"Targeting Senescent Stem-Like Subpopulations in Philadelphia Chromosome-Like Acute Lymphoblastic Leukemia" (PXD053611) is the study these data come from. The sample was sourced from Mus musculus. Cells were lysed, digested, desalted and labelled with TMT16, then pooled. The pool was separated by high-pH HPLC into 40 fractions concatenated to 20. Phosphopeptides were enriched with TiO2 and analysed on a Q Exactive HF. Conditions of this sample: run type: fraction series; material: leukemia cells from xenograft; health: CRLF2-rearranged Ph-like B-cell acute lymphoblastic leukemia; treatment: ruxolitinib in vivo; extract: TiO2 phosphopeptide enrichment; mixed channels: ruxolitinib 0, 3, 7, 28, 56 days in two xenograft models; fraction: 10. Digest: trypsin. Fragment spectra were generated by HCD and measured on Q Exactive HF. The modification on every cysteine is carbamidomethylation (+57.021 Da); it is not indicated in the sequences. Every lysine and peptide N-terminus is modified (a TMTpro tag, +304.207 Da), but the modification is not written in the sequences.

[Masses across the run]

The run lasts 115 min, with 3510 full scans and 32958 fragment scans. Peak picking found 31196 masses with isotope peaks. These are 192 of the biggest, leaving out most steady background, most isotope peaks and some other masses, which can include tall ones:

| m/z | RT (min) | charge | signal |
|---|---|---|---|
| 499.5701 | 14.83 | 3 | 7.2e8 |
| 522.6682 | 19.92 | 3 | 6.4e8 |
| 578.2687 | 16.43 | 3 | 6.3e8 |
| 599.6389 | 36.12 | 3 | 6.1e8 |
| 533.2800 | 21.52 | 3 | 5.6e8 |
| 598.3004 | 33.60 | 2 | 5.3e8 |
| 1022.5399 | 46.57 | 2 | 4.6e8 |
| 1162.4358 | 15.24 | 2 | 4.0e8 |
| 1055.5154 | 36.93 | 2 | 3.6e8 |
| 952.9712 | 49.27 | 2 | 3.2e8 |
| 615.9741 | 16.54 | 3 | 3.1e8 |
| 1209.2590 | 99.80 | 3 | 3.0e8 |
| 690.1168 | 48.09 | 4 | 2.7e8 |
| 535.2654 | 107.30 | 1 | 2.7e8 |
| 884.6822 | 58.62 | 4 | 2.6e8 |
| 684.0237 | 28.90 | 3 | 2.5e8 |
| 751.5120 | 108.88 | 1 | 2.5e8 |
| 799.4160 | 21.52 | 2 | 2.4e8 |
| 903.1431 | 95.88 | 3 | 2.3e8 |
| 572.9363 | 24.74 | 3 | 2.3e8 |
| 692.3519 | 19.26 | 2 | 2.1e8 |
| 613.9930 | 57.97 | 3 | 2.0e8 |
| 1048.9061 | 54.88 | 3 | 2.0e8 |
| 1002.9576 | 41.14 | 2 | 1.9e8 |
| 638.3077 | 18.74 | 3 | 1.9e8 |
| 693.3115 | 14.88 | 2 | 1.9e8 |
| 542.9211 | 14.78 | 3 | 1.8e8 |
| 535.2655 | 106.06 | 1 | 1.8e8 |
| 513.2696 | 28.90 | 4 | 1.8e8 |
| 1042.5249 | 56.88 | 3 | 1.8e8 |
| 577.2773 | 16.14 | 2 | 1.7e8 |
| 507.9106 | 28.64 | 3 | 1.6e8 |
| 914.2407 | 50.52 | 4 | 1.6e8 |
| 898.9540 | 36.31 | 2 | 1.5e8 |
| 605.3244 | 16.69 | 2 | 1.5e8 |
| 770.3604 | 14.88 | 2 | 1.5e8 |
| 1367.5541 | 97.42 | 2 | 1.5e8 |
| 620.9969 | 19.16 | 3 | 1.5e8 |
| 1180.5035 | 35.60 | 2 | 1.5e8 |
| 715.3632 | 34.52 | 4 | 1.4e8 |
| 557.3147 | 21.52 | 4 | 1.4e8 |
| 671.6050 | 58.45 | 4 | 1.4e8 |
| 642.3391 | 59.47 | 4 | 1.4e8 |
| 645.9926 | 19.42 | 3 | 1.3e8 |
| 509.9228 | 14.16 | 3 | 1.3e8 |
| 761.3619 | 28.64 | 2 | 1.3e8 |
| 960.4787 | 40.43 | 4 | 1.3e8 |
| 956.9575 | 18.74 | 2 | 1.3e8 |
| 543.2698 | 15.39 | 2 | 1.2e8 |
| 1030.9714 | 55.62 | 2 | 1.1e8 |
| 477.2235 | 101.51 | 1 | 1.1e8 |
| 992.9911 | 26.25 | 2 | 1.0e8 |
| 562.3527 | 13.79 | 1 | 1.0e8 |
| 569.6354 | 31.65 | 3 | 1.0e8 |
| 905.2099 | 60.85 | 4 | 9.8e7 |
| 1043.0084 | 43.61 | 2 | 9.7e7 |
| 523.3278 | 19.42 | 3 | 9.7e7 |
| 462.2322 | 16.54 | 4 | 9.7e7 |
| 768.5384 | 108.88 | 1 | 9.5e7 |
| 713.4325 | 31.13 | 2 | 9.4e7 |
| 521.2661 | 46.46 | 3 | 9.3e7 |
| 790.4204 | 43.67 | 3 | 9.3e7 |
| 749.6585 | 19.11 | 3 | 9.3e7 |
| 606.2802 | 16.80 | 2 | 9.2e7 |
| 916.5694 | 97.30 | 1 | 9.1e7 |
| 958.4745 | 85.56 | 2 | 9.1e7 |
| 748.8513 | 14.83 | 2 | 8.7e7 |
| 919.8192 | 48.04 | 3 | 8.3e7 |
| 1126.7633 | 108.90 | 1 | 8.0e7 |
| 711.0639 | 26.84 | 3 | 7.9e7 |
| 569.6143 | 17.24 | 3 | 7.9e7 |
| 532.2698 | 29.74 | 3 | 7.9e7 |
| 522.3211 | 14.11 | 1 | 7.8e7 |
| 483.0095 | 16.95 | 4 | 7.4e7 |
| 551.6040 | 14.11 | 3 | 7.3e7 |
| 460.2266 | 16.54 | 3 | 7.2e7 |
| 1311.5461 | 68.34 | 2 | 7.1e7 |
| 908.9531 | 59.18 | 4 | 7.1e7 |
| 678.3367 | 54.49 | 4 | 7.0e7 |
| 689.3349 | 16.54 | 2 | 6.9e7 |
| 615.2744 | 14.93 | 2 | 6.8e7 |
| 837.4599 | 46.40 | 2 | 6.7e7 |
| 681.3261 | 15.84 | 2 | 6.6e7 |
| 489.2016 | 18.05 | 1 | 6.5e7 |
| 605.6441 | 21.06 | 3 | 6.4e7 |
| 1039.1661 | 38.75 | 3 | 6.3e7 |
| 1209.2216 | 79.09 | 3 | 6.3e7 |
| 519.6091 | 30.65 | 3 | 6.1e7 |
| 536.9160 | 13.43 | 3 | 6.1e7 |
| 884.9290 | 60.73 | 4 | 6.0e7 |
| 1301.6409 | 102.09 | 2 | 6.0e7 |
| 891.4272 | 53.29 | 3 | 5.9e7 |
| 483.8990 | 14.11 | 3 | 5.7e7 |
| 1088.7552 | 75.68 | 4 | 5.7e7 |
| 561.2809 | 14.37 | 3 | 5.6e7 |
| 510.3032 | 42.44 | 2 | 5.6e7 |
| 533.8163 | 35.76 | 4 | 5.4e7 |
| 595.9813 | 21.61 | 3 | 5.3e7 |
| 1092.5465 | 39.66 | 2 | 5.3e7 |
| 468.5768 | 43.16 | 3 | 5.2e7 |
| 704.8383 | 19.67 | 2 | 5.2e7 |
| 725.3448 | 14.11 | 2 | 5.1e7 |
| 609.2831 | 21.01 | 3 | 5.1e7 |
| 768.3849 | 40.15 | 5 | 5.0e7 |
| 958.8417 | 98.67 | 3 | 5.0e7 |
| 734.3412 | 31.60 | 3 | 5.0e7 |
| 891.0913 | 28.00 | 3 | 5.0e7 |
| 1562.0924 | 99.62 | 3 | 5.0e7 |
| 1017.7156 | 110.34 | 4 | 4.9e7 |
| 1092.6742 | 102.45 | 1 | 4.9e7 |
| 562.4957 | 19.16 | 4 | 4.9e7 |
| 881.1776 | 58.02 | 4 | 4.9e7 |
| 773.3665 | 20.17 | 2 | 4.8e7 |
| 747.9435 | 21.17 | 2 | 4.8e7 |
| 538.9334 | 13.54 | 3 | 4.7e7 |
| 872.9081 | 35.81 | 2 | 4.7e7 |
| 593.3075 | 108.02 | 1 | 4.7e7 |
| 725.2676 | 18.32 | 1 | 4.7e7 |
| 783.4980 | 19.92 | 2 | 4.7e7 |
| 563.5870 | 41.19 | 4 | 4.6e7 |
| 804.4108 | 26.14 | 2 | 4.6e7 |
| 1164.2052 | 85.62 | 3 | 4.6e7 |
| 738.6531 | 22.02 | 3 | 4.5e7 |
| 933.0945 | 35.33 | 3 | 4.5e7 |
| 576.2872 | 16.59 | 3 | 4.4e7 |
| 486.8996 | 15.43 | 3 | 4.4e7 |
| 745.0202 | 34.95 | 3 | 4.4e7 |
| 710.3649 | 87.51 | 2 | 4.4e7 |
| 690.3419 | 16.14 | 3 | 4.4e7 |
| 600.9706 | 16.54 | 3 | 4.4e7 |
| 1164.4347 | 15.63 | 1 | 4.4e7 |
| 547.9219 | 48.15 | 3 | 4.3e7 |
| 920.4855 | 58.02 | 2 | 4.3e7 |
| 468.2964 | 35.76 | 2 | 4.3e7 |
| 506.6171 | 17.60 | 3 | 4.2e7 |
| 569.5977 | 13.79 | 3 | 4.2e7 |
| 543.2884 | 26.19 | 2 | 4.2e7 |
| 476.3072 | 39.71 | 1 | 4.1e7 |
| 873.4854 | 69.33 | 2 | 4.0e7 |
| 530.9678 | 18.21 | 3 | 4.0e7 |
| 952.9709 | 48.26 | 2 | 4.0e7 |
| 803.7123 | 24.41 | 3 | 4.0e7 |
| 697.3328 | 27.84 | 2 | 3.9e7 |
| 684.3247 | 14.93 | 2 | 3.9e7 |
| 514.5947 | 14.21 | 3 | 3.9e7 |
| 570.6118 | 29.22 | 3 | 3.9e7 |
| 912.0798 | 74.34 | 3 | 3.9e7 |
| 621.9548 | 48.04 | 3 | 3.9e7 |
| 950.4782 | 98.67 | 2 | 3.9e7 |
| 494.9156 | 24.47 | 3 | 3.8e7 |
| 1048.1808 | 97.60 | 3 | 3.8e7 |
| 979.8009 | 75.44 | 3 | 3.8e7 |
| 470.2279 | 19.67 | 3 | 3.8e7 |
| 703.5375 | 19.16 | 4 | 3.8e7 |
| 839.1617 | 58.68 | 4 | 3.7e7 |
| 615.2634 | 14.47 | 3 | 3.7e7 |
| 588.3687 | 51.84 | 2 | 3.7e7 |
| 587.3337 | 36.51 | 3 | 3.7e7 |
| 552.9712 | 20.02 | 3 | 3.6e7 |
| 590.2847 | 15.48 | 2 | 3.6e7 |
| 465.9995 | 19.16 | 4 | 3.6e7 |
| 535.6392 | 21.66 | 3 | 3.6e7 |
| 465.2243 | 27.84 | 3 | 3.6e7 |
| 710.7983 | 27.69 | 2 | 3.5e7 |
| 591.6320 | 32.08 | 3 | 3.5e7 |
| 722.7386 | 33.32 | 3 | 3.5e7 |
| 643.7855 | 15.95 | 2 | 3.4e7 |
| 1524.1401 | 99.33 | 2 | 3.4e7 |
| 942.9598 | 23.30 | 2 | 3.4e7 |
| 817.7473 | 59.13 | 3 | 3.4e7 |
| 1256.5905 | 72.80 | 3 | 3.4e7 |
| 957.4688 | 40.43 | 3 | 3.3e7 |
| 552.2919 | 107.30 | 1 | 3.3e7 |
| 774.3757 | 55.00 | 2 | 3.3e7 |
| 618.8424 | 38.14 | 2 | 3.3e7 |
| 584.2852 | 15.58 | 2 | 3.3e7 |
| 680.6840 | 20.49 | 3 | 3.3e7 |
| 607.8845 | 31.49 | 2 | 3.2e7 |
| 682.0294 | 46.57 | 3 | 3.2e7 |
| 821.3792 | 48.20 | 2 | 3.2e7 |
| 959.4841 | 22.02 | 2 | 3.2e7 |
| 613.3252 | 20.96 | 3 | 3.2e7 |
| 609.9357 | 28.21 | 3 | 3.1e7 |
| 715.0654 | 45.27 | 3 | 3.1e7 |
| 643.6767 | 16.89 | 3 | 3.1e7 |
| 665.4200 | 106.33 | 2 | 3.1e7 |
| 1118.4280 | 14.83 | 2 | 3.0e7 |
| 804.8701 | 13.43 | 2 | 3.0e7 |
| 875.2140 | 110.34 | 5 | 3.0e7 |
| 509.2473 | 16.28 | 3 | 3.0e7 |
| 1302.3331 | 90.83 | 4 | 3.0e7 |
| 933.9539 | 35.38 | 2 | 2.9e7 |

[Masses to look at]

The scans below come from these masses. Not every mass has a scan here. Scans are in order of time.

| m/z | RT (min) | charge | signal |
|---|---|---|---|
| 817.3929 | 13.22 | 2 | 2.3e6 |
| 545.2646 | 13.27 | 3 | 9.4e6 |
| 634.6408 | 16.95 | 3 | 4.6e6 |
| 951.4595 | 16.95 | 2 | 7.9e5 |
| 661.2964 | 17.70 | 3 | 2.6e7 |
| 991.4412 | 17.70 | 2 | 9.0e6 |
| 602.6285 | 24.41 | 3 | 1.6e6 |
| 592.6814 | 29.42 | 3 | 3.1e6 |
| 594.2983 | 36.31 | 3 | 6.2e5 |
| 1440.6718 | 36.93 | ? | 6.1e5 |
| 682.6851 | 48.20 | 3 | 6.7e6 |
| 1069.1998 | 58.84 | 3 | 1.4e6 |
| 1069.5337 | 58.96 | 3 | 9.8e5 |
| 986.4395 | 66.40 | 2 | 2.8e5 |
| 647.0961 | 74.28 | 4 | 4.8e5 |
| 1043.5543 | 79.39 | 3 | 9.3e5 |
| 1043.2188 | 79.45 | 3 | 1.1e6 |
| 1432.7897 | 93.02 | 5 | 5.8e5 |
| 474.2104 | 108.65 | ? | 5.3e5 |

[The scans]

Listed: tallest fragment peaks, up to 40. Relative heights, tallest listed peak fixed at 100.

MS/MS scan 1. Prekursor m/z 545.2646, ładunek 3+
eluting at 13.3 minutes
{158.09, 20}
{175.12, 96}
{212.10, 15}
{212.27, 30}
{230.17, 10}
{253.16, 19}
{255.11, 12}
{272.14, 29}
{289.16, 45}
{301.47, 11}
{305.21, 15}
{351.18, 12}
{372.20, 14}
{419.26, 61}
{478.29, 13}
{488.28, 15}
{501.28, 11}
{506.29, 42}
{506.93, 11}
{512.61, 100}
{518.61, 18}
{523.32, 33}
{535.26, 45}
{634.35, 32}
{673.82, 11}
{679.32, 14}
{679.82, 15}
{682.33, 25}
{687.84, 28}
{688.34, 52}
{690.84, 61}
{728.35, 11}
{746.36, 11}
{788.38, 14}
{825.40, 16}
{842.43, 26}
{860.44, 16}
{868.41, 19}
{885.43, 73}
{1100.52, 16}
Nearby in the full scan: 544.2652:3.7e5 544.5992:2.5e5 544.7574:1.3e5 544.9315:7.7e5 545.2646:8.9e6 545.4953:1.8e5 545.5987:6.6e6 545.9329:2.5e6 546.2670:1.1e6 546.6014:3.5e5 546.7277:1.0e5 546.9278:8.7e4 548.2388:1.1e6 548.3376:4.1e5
Sequences that fit: {"NSQPNRYT(+79.97)NR": "99%"}
What each peak is: {"y1-NH3": 158.09, "y1": 175.12, "int PN": 212.10, "y2-NH3": 272.14, "y2": 289.16, "tag ion": 305.21, "y3-H3PO4": 372.20, "b1": 419.26, "a2": 478.29, "b2-H2O": 488.28, "b6++": 501.28, "b2": 506.29, "prec-H3PO4+++": 512.61, "y4-H3PO4": 535.26, "b3": 634.35}

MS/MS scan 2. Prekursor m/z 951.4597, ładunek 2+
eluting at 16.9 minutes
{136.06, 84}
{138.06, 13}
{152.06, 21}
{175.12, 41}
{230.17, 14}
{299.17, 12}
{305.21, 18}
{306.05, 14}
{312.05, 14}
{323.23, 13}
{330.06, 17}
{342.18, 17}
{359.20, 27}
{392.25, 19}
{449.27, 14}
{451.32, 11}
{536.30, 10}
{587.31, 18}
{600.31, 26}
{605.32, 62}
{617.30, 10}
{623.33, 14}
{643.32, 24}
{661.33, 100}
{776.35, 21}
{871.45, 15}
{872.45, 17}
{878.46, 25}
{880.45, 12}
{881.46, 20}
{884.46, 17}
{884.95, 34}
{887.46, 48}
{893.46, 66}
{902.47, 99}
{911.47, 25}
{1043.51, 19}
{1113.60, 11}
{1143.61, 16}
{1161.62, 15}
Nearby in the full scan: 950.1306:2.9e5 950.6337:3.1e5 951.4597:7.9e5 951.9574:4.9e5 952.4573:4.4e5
Sequences that fit: {"SGSS(+79.97)PGLRDGSGTPSR": "95%"}
What each peak is: {"y1": 175.12, "tag ion": 305.21, "y3-NH3": 342.18, "y3": 359.20, "b1": 392.25, "b2": 449.27, "b3": 536.30, "y12++": 600.31, "b4-H3PO4": 605.32, "y7-H2O": 643.32, "y7": 661.33, "y8": 776.35, "prec-H3PO4++": 902.47, "b9-H3PO4": 1143.61}

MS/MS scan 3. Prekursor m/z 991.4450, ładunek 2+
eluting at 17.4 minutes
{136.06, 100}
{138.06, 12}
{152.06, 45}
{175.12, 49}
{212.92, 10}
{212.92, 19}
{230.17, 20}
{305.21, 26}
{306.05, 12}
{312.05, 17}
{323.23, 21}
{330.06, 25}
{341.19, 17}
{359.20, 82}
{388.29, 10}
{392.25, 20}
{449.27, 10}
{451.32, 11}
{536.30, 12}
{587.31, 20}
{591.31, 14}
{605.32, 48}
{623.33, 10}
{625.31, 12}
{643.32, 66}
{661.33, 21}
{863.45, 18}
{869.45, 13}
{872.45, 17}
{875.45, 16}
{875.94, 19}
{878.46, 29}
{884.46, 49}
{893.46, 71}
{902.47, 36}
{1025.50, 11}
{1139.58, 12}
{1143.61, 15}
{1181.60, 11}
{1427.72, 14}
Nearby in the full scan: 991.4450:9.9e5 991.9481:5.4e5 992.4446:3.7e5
Against scan 2, this peptide measures about 79.97 Da heavier. Shared peaks include that scan's b1, b2, b3, y1 and y3.
Sequences that fit: {"SGSS(+79.97)PGLRDGSGT(+79.97)PSR": "75%", "SGSS(+79.97)PGLRDGS(+79.97)GTPSR": "10%"}
What each peak is (best match): {"y1": 175.12, "tag ion": 305.21, "y3-H2O": 341.19, "y3": 359.20, "b1": 392.25, "b2": 449.27, "b3": 536.30, "y12-H3PO4++": 591.31, "b4-H3PO4": 605.32, "y7-H3PO4": 643.32, "b9-H3PO4": 1143.61, "y12-H3PO4": 1181.60}

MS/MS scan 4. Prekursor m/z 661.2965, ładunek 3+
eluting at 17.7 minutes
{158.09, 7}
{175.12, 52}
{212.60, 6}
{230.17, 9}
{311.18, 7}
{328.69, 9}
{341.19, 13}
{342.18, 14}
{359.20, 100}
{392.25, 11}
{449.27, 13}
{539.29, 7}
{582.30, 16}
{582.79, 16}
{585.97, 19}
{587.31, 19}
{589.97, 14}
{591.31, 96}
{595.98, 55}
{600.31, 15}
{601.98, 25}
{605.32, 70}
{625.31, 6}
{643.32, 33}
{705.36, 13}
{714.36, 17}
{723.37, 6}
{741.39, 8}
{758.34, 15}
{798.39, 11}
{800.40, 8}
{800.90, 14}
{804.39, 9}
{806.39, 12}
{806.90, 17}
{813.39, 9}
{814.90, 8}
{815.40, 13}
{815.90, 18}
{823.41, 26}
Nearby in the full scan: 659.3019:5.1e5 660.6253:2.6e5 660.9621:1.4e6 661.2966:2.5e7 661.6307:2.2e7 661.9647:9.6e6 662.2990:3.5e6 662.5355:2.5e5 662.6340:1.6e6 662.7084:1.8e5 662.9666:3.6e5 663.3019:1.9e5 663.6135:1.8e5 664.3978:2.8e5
Relative to scan 2, this peptide measures about 79.96 Da heavier. Recurring here: that scan's b1, b2, y1 and y3.
Sequences that fit: {"SGSS(+79.97)PGLRDGSGT(+79.97)PSR": "65%", "SGSS(+79.97)PGLRDGS(+79.97)GTPSR": "10%", "SGS(+79.97)SPGLRDGSGT(+79.97)PSR": "5%"}
What each peak is (best match): {"y1-NH3": 158.09, "y1": 175.12, "y3-H2O": 341.19, "y3-NH3": 342.18, "y3": 359.20, "b1": 392.25, "b2": 449.27, "int PGLRD": 539.29, "y12-H3PO4++": 591.31, "b4-H3PO4": 605.32, "y7-H3PO4": 643.32, "y8-H3PO4": 758.34}

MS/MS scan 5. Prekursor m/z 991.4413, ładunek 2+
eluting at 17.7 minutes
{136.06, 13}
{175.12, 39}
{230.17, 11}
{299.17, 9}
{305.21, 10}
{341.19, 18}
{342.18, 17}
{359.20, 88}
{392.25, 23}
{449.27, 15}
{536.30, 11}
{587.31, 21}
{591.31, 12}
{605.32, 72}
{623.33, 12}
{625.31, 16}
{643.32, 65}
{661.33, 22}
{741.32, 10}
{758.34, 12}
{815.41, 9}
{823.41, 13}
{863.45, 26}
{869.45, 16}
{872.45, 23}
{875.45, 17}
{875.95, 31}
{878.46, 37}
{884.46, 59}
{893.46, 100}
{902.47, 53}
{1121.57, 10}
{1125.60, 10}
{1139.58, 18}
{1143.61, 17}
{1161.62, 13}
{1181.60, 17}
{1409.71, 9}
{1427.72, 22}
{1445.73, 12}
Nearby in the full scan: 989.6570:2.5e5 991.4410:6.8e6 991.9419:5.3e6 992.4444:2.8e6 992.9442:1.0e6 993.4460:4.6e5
Relative to scan 2, this peptide measures about 79.96 Da heavier. The peaks in common include that scan's b1, b2, b3, y1 and y3.
Sequences that fit: {"SGSS(+79.97)PGLRDGSGT(+79.97)PSR": "80%", "SGSS(+79.97)PGLRDGS(+79.97)GTPSR": "15%"}
What each peak is (best match): {"y1": 175.12, "tag ion": 305.21, "y3-H2O": 341.19, "y3-NH3": 342.18, "y3": 359.20, "b1": 392.25, "b2": 449.27, "b3": 536.30, "y12-H3PO4++": 591.31, "b4-H3PO4": 605.32, "y7-H3PO4": 643.32, "y8-H3PO4": 758.34, "b9-H3PO4": 1143.61, "y12-H3PO4": 1181.60}

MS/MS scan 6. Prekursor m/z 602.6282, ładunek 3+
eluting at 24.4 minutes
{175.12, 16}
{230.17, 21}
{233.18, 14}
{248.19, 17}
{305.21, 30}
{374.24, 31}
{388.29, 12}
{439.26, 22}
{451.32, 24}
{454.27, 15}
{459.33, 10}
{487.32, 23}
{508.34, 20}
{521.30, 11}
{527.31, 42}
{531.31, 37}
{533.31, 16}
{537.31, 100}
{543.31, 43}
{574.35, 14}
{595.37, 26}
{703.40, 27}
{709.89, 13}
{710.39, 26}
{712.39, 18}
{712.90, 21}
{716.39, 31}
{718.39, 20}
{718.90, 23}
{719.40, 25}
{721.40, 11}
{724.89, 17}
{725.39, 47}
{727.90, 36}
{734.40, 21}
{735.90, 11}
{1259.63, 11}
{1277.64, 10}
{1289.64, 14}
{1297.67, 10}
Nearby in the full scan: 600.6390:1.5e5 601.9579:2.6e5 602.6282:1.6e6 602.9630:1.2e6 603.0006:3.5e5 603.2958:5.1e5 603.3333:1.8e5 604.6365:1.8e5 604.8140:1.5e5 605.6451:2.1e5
Sequences that fit: {"S(+79.97)ISESS(+79.97)RSGK": "50%", "S(+79.97)ISES(+79.97)SRSGK": "30%", "SIS(+79.97)ESS(+79.97)RSGK": "5%"}
What each peak is (best match): {"tag ion": 305.21, "y1": 451.32, "y6-H3PO4++": 454.27, "b2-H3PO4": 487.32, "y2": 508.34, "b3-H3PO4": 574.35, "y3": 595.37, "b4-H3PO4": 703.40}

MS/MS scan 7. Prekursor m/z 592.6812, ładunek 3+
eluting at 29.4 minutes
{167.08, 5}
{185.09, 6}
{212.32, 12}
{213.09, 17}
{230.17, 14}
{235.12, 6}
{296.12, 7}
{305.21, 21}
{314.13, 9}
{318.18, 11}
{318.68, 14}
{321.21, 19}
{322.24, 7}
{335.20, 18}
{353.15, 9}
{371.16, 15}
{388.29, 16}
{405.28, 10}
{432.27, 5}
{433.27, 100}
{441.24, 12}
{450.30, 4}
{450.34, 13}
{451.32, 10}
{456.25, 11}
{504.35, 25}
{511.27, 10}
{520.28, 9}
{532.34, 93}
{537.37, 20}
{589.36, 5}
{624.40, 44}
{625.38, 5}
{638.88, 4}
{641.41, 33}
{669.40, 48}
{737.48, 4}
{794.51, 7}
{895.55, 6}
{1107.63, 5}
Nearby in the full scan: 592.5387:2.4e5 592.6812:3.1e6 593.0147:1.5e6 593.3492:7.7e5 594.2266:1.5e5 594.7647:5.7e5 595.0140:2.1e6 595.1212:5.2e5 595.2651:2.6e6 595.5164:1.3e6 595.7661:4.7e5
Sequences that fit: {"M(+15.99)TQSIIISMK": "85%"}
What each peak is: {"tag ion": 305.21, "y3++": 335.20, "y1": 451.32, "y3": 669.40, "y5": 895.55, "b7": 1107.63}

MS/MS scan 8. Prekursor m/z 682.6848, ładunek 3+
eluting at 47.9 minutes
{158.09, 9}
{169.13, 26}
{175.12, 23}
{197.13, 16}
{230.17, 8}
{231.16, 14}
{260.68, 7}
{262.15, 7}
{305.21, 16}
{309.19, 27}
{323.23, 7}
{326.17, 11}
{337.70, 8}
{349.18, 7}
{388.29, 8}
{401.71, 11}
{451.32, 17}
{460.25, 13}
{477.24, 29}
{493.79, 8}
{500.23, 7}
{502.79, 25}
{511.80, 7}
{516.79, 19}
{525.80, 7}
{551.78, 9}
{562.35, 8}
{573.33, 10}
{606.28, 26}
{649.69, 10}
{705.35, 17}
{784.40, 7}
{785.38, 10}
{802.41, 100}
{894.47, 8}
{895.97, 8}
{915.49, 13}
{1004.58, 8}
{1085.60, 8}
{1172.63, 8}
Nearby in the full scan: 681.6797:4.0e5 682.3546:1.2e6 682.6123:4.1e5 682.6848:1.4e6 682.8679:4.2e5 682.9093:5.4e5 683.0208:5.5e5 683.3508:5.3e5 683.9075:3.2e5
Sequences that fit: unidentified

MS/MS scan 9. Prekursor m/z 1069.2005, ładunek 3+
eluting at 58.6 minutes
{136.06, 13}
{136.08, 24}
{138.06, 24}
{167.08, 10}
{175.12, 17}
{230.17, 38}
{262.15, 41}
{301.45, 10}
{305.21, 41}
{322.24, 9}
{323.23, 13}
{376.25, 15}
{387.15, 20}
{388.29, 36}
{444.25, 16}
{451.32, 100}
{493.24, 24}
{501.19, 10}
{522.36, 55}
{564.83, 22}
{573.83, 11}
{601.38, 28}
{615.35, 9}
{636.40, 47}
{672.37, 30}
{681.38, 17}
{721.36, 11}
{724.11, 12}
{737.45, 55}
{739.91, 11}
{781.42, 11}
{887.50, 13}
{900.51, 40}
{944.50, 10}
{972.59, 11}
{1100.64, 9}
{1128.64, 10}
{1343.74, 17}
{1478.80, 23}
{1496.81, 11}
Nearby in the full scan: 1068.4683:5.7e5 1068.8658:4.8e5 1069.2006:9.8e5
Sequences that fit: {"ARS(+79.97)SAQLQTNYPSSDNSLYTNAK as its M+1 isotope": "80%", "ARSS(+79.97)AQLQTNYPSSDNSLYTNAK as its M+1 isotope": "15%"}
What each peak is (best match): {"imm Y": 136.08, "tag ion": 305.21, "b1": 376.25, "int PSSD": 387.15, "b6-H3PO4++": 444.25, "y1": 451.32, "b6++": 493.24, "int PSSDN": 501.19, "y2": 522.36, "b8-H3PO4++": 564.83, "b3-H3PO4": 601.38, "b9-H3PO4++": 615.35, "y3": 636.40, "b10-H3PO4++": 672.37, "b10++": 721.36, "y4": 737.45, "b6-H3PO4": 887.50, "y5": 900.51, "b8-H3PO4": 1128.64, "b10-H3PO4": 1343.74}

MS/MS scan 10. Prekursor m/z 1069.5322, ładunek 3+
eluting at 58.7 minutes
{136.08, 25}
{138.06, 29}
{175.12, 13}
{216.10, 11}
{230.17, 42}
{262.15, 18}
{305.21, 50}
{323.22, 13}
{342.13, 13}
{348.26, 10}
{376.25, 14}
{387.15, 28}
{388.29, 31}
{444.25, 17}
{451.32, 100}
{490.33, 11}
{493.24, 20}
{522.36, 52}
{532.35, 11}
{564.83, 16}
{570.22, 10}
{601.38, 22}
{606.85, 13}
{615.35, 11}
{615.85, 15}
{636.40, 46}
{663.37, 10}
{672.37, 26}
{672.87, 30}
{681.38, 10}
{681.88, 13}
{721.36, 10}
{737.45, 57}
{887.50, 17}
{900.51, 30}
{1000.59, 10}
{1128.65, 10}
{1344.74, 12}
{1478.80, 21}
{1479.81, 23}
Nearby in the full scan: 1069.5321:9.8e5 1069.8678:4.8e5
Sequences that fit: {"ARS(+79.97)SAQLQTNYPSSDNSLYTNAK as its M+2 isotope": "70%", "ARSS(+79.97)AQLQTNYPSSDNSLYTNAK as its M+2 isotope": "15%", "ARSS(+79.97)AQLQTNYPSSDN(+0.98)SLYTNAK as its M+1 isotope": "5%"}
What each peak is (best match): {"imm Y": 136.08, "int TN": 216.10, "tag ion": 305.21, "a1": 348.26, "b1": 376.25, "int PSSD": 387.15, "b6-H3PO4++": 444.25, "y1": 451.32, "b6++": 493.24, "y2": 522.36, "b2": 532.35, "b8-H3PO4++": 564.83, "b3-H3PO4": 601.38, "b9-H3PO4++": 615.35, "b9-H3PO4++ M+1": 615.85, "y3": 636.40, "b10-H3PO4++": 672.37, "b10-H3PO4++ M+1": 672.87, "b10++": 721.36, "y4": 737.45, "b6-H3PO4": 887.50, "y5": 900.51, "b7-H3PO4": 1000.59, "b8-H3PO4": 1128.65}

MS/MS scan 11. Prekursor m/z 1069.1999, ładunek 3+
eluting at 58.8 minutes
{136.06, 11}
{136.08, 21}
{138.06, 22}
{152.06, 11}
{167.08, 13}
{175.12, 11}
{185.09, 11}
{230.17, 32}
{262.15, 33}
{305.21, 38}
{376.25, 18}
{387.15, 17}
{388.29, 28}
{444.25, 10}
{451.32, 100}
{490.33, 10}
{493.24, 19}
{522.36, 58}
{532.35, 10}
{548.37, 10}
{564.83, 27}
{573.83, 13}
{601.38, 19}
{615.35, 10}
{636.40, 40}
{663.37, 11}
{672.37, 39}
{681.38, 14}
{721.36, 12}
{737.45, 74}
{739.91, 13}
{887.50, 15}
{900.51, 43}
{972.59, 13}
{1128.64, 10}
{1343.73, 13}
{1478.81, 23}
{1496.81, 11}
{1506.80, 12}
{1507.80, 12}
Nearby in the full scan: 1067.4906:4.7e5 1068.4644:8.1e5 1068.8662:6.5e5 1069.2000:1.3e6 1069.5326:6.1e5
Sequences that fit: {"ARS(+79.97)SAQLQTNYPSSDNSLYTNAK as its M+1 isotope": "80%", "ARSS(+79.97)AQLQTNYPSSDNSLYTNAK as its M+1 isotope": "20%"}
What each peak is (best match): {"imm Y": 136.08, "int PS-H2O": 167.08, "int PS": 185.09, "tag ion": 305.21, "b1": 376.25, "int PSSD": 387.15, "b6-H3PO4++": 444.25, "y1": 451.32, "b6++": 493.24, "y2": 522.36, "b2": 532.35, "b8-H3PO4++": 564.83, "b3-H3PO4": 601.38, "b9-H3PO4++": 615.35, "y3": 636.40, "b10-H3PO4++": 672.37, "b10++": 721.36, "y4": 737.45, "b6-H3PO4": 887.50, "y5": 900.51, "b8-H3PO4": 1128.64, "b10-H3PO4": 1343.73, "b11-H3PO4": 1506.80, "b11-H3PO4 M+1": 1507.80}

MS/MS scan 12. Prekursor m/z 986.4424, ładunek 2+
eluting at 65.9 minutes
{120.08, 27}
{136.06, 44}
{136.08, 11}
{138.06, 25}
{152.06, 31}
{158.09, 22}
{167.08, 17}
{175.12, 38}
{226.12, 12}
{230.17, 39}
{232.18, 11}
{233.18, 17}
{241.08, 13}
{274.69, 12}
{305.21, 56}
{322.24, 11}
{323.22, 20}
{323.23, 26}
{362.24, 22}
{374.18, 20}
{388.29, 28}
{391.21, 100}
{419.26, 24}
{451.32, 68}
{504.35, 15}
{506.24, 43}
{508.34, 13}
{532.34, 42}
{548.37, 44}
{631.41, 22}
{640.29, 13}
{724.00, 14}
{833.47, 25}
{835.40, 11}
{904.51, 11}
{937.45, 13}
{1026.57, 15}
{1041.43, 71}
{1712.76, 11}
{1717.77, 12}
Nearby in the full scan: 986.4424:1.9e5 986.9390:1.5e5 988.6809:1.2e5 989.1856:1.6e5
Sequences that fit: {"GGLVSDAYGEDDFS(+79.97)R": "99%"}
What each peak is: {"imm F": 120.08, "imm Y": 136.08, "y1-NH3": 158.09, "y1": 175.12, "tag ion": 305.21, "b1": 362.24, "y3-H3PO4": 391.21, "b2": 419.26, "a3": 504.35, "y4-H3PO4": 506.24, "b3": 532.34, "b4": 631.41, "b6": 833.47, "b7": 904.51, "prec-H3PO4++": 937.45, "y9-H3PO4": 1041.43}

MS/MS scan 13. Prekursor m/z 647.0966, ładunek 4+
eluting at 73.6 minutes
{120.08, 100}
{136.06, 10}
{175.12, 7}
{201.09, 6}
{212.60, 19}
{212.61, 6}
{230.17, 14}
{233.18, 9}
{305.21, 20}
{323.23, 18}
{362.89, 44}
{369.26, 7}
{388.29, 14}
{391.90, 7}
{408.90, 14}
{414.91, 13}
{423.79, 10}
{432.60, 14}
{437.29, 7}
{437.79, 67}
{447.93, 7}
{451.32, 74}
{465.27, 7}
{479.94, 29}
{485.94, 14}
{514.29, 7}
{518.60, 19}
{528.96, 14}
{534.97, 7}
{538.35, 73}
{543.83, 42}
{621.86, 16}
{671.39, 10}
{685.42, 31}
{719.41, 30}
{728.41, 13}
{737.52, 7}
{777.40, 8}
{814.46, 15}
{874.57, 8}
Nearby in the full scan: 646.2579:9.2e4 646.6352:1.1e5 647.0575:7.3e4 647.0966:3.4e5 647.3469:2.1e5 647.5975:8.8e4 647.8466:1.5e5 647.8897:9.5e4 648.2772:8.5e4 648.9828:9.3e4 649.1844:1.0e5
Sequences that fit: {"KHPDSS(+79.97)VNFAEFSK": "60%", "KHPDS(+79.97)SVNFAEFSK": "40%"}
What each peak is (best match): {"imm F": 120.08, "int AE": 201.09, "tag ion": 305.21, "b4+++": 362.89, "b1++": 369.26, "b5+++": 391.90, "b2++": 437.79, "y1": 451.32, "b8+++": 518.60, "y2": 538.35, "b4++": 543.83, "b6-H3PO4++": 621.86, "b7-H3PO4++": 671.39, "y3": 685.42, "b8-H3PO4++": 728.41, "b1": 737.52, "b8++": 777.40, "y4": 814.46, "b2": 874.57}

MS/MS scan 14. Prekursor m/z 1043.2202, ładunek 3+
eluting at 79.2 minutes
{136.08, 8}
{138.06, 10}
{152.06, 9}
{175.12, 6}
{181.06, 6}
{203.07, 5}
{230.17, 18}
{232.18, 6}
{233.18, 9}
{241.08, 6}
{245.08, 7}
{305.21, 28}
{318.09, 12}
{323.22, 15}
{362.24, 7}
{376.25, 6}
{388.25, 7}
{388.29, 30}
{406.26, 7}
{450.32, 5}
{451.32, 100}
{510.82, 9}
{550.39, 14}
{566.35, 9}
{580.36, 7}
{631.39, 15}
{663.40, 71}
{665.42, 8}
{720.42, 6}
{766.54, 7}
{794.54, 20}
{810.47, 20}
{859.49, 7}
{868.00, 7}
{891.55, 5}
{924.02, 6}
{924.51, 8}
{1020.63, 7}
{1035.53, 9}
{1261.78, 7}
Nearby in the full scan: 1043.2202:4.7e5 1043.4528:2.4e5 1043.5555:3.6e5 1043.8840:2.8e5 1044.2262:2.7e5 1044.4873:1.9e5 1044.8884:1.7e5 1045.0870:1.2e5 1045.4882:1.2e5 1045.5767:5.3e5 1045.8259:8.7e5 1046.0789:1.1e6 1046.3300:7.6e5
Sequences that fit: {"GKPELQSS(+79.97)ASQQM(+15.99)LNFPEK": "35%", "GKPELQSSAS(+79.97)QQM(+15.99)LNFPEK": "30%", "GKPELQS(+79.97)SASQQM(+15.99)LNFPEK": "25%"}
What each peak is (best match): {"tag ion": 305.21, "b1": 362.24, "y1": 451.32, "b4++": 510.82, "y2": 580.36, "b6++": 631.39, "a2": 766.54, "b2": 794.54, "b4": 1020.63, "b6": 1261.78}

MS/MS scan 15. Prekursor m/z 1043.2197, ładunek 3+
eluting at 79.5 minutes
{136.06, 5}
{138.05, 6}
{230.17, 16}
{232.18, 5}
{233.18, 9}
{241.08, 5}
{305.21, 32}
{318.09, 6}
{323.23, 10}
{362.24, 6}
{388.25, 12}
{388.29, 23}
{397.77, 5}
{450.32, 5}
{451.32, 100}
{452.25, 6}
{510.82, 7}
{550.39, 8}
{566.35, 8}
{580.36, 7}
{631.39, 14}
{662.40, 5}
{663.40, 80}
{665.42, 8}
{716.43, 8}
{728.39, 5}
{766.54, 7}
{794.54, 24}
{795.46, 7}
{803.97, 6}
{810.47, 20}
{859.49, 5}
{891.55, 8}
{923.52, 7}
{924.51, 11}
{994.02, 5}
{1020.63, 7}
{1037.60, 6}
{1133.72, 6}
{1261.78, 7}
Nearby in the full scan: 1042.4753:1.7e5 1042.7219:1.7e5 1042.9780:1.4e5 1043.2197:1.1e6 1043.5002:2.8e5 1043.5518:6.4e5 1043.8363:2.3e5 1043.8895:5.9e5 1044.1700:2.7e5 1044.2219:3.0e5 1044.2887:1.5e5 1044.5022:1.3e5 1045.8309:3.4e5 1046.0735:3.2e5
Sequences that fit: {"GKPELQSS(+79.97)ASQQM(+15.99)LNFPEK": "35%", "GKPELQSSAS(+79.97)QQM(+15.99)LNFPEK": "30%", "GKPELQS(+79.97)SASQQM(+15.99)LNFPEK": "25%"}
What each peak is (best match): {"tag ion": 305.21, "b1": 362.24, "b2++": 397.77, "y1": 451.32, "b4++": 510.82, "y2": 580.36, "b6++": 631.39, "a2": 766.54, "b2": 794.54, "b4": 1020.63, "b5": 1133.72, "b6": 1261.78}

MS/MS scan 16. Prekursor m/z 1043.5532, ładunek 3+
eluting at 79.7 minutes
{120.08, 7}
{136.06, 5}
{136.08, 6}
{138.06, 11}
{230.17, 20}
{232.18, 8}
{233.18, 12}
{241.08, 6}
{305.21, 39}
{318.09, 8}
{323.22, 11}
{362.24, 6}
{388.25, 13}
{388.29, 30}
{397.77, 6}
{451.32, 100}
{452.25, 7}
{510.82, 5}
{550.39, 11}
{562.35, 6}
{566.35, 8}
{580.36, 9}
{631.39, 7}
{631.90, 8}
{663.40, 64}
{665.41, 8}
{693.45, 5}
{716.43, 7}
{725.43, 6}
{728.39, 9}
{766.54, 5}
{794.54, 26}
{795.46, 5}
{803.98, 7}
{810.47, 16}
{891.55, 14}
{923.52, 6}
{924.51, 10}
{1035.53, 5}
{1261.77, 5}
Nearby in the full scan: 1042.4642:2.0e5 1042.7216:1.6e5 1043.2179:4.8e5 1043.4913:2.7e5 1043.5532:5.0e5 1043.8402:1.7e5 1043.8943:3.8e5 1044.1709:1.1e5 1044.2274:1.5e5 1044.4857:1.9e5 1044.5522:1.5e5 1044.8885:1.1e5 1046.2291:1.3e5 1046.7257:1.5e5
Sequences that fit: {"GKPELQSS(+79.97)ASQQM(+15.99)LNFPEK as its M+1 isotope": "30%", "GKPELQSSAS(+79.97)QQM(+15.99)LNFPEK as its M+1 isotope": "20%", "GKPELQS(+79.97)SASQQM(+15.99)LNFPEK as its M+1 isotope": "20%"}
What each peak is (best match): {"imm F": 120.08, "tag ion": 305.21, "b1": 362.24, "b2++": 397.77, "y1": 451.32, "b4++": 510.82, "y2-H2O": 562.35, "y2": 580.36, "b6++": 631.39, "b6++ M+1": 631.90, "a2": 766.54, "b2": 794.54, "b6": 1261.77}

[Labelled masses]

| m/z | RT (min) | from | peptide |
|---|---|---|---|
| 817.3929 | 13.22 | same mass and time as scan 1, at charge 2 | NSQPNRYT(+79.97)NR |
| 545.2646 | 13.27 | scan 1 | NSQPNRYT(+79.97)NR |
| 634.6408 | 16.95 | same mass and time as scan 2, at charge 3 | SGSS(+79.97)PGLRDGSGTPSR |
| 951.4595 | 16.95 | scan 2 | SGSS(+79.97)PGLRDGSGTPSR |
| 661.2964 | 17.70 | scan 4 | SGSS(+79.97)PGLRDGSGT(+79.97)PSR (site uncertain) |
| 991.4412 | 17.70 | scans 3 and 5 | SGSS(+79.97)PGLRDGSGT(+79.97)PSR (site uncertain) |
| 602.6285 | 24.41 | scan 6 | S(+79.97)ISESS(+79.97)RSGK (site uncertain) |
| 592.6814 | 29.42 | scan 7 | M(+15.99)TQSIIISMK |
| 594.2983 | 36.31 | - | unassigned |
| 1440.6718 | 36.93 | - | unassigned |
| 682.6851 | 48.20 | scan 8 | unassigned |
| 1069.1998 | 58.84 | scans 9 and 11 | ARS(+79.97)SAQLQTNYPSSDNSLYTNAK as its M+1 isotope (site uncertain) |
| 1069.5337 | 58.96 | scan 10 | ARS(+79.97)SAQLQTNYPSSDNSLYTNAK as its M+2 isotope (modification uncertain) |
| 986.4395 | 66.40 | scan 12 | GGLVSDAYGEDDFS(+79.97)R |
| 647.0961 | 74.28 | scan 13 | KHPDSS(+79.97)VNFAEFSK (site uncertain) |
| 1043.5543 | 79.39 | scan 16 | GKPELQSS(+79.97)ASQQM(+15.99)LNFPEK as its M+1 isotope (only a guess) |
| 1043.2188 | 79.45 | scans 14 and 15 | GKPELQSS(+79.97)ASQQM(+15.99)LNFPEK (site uncertain) |
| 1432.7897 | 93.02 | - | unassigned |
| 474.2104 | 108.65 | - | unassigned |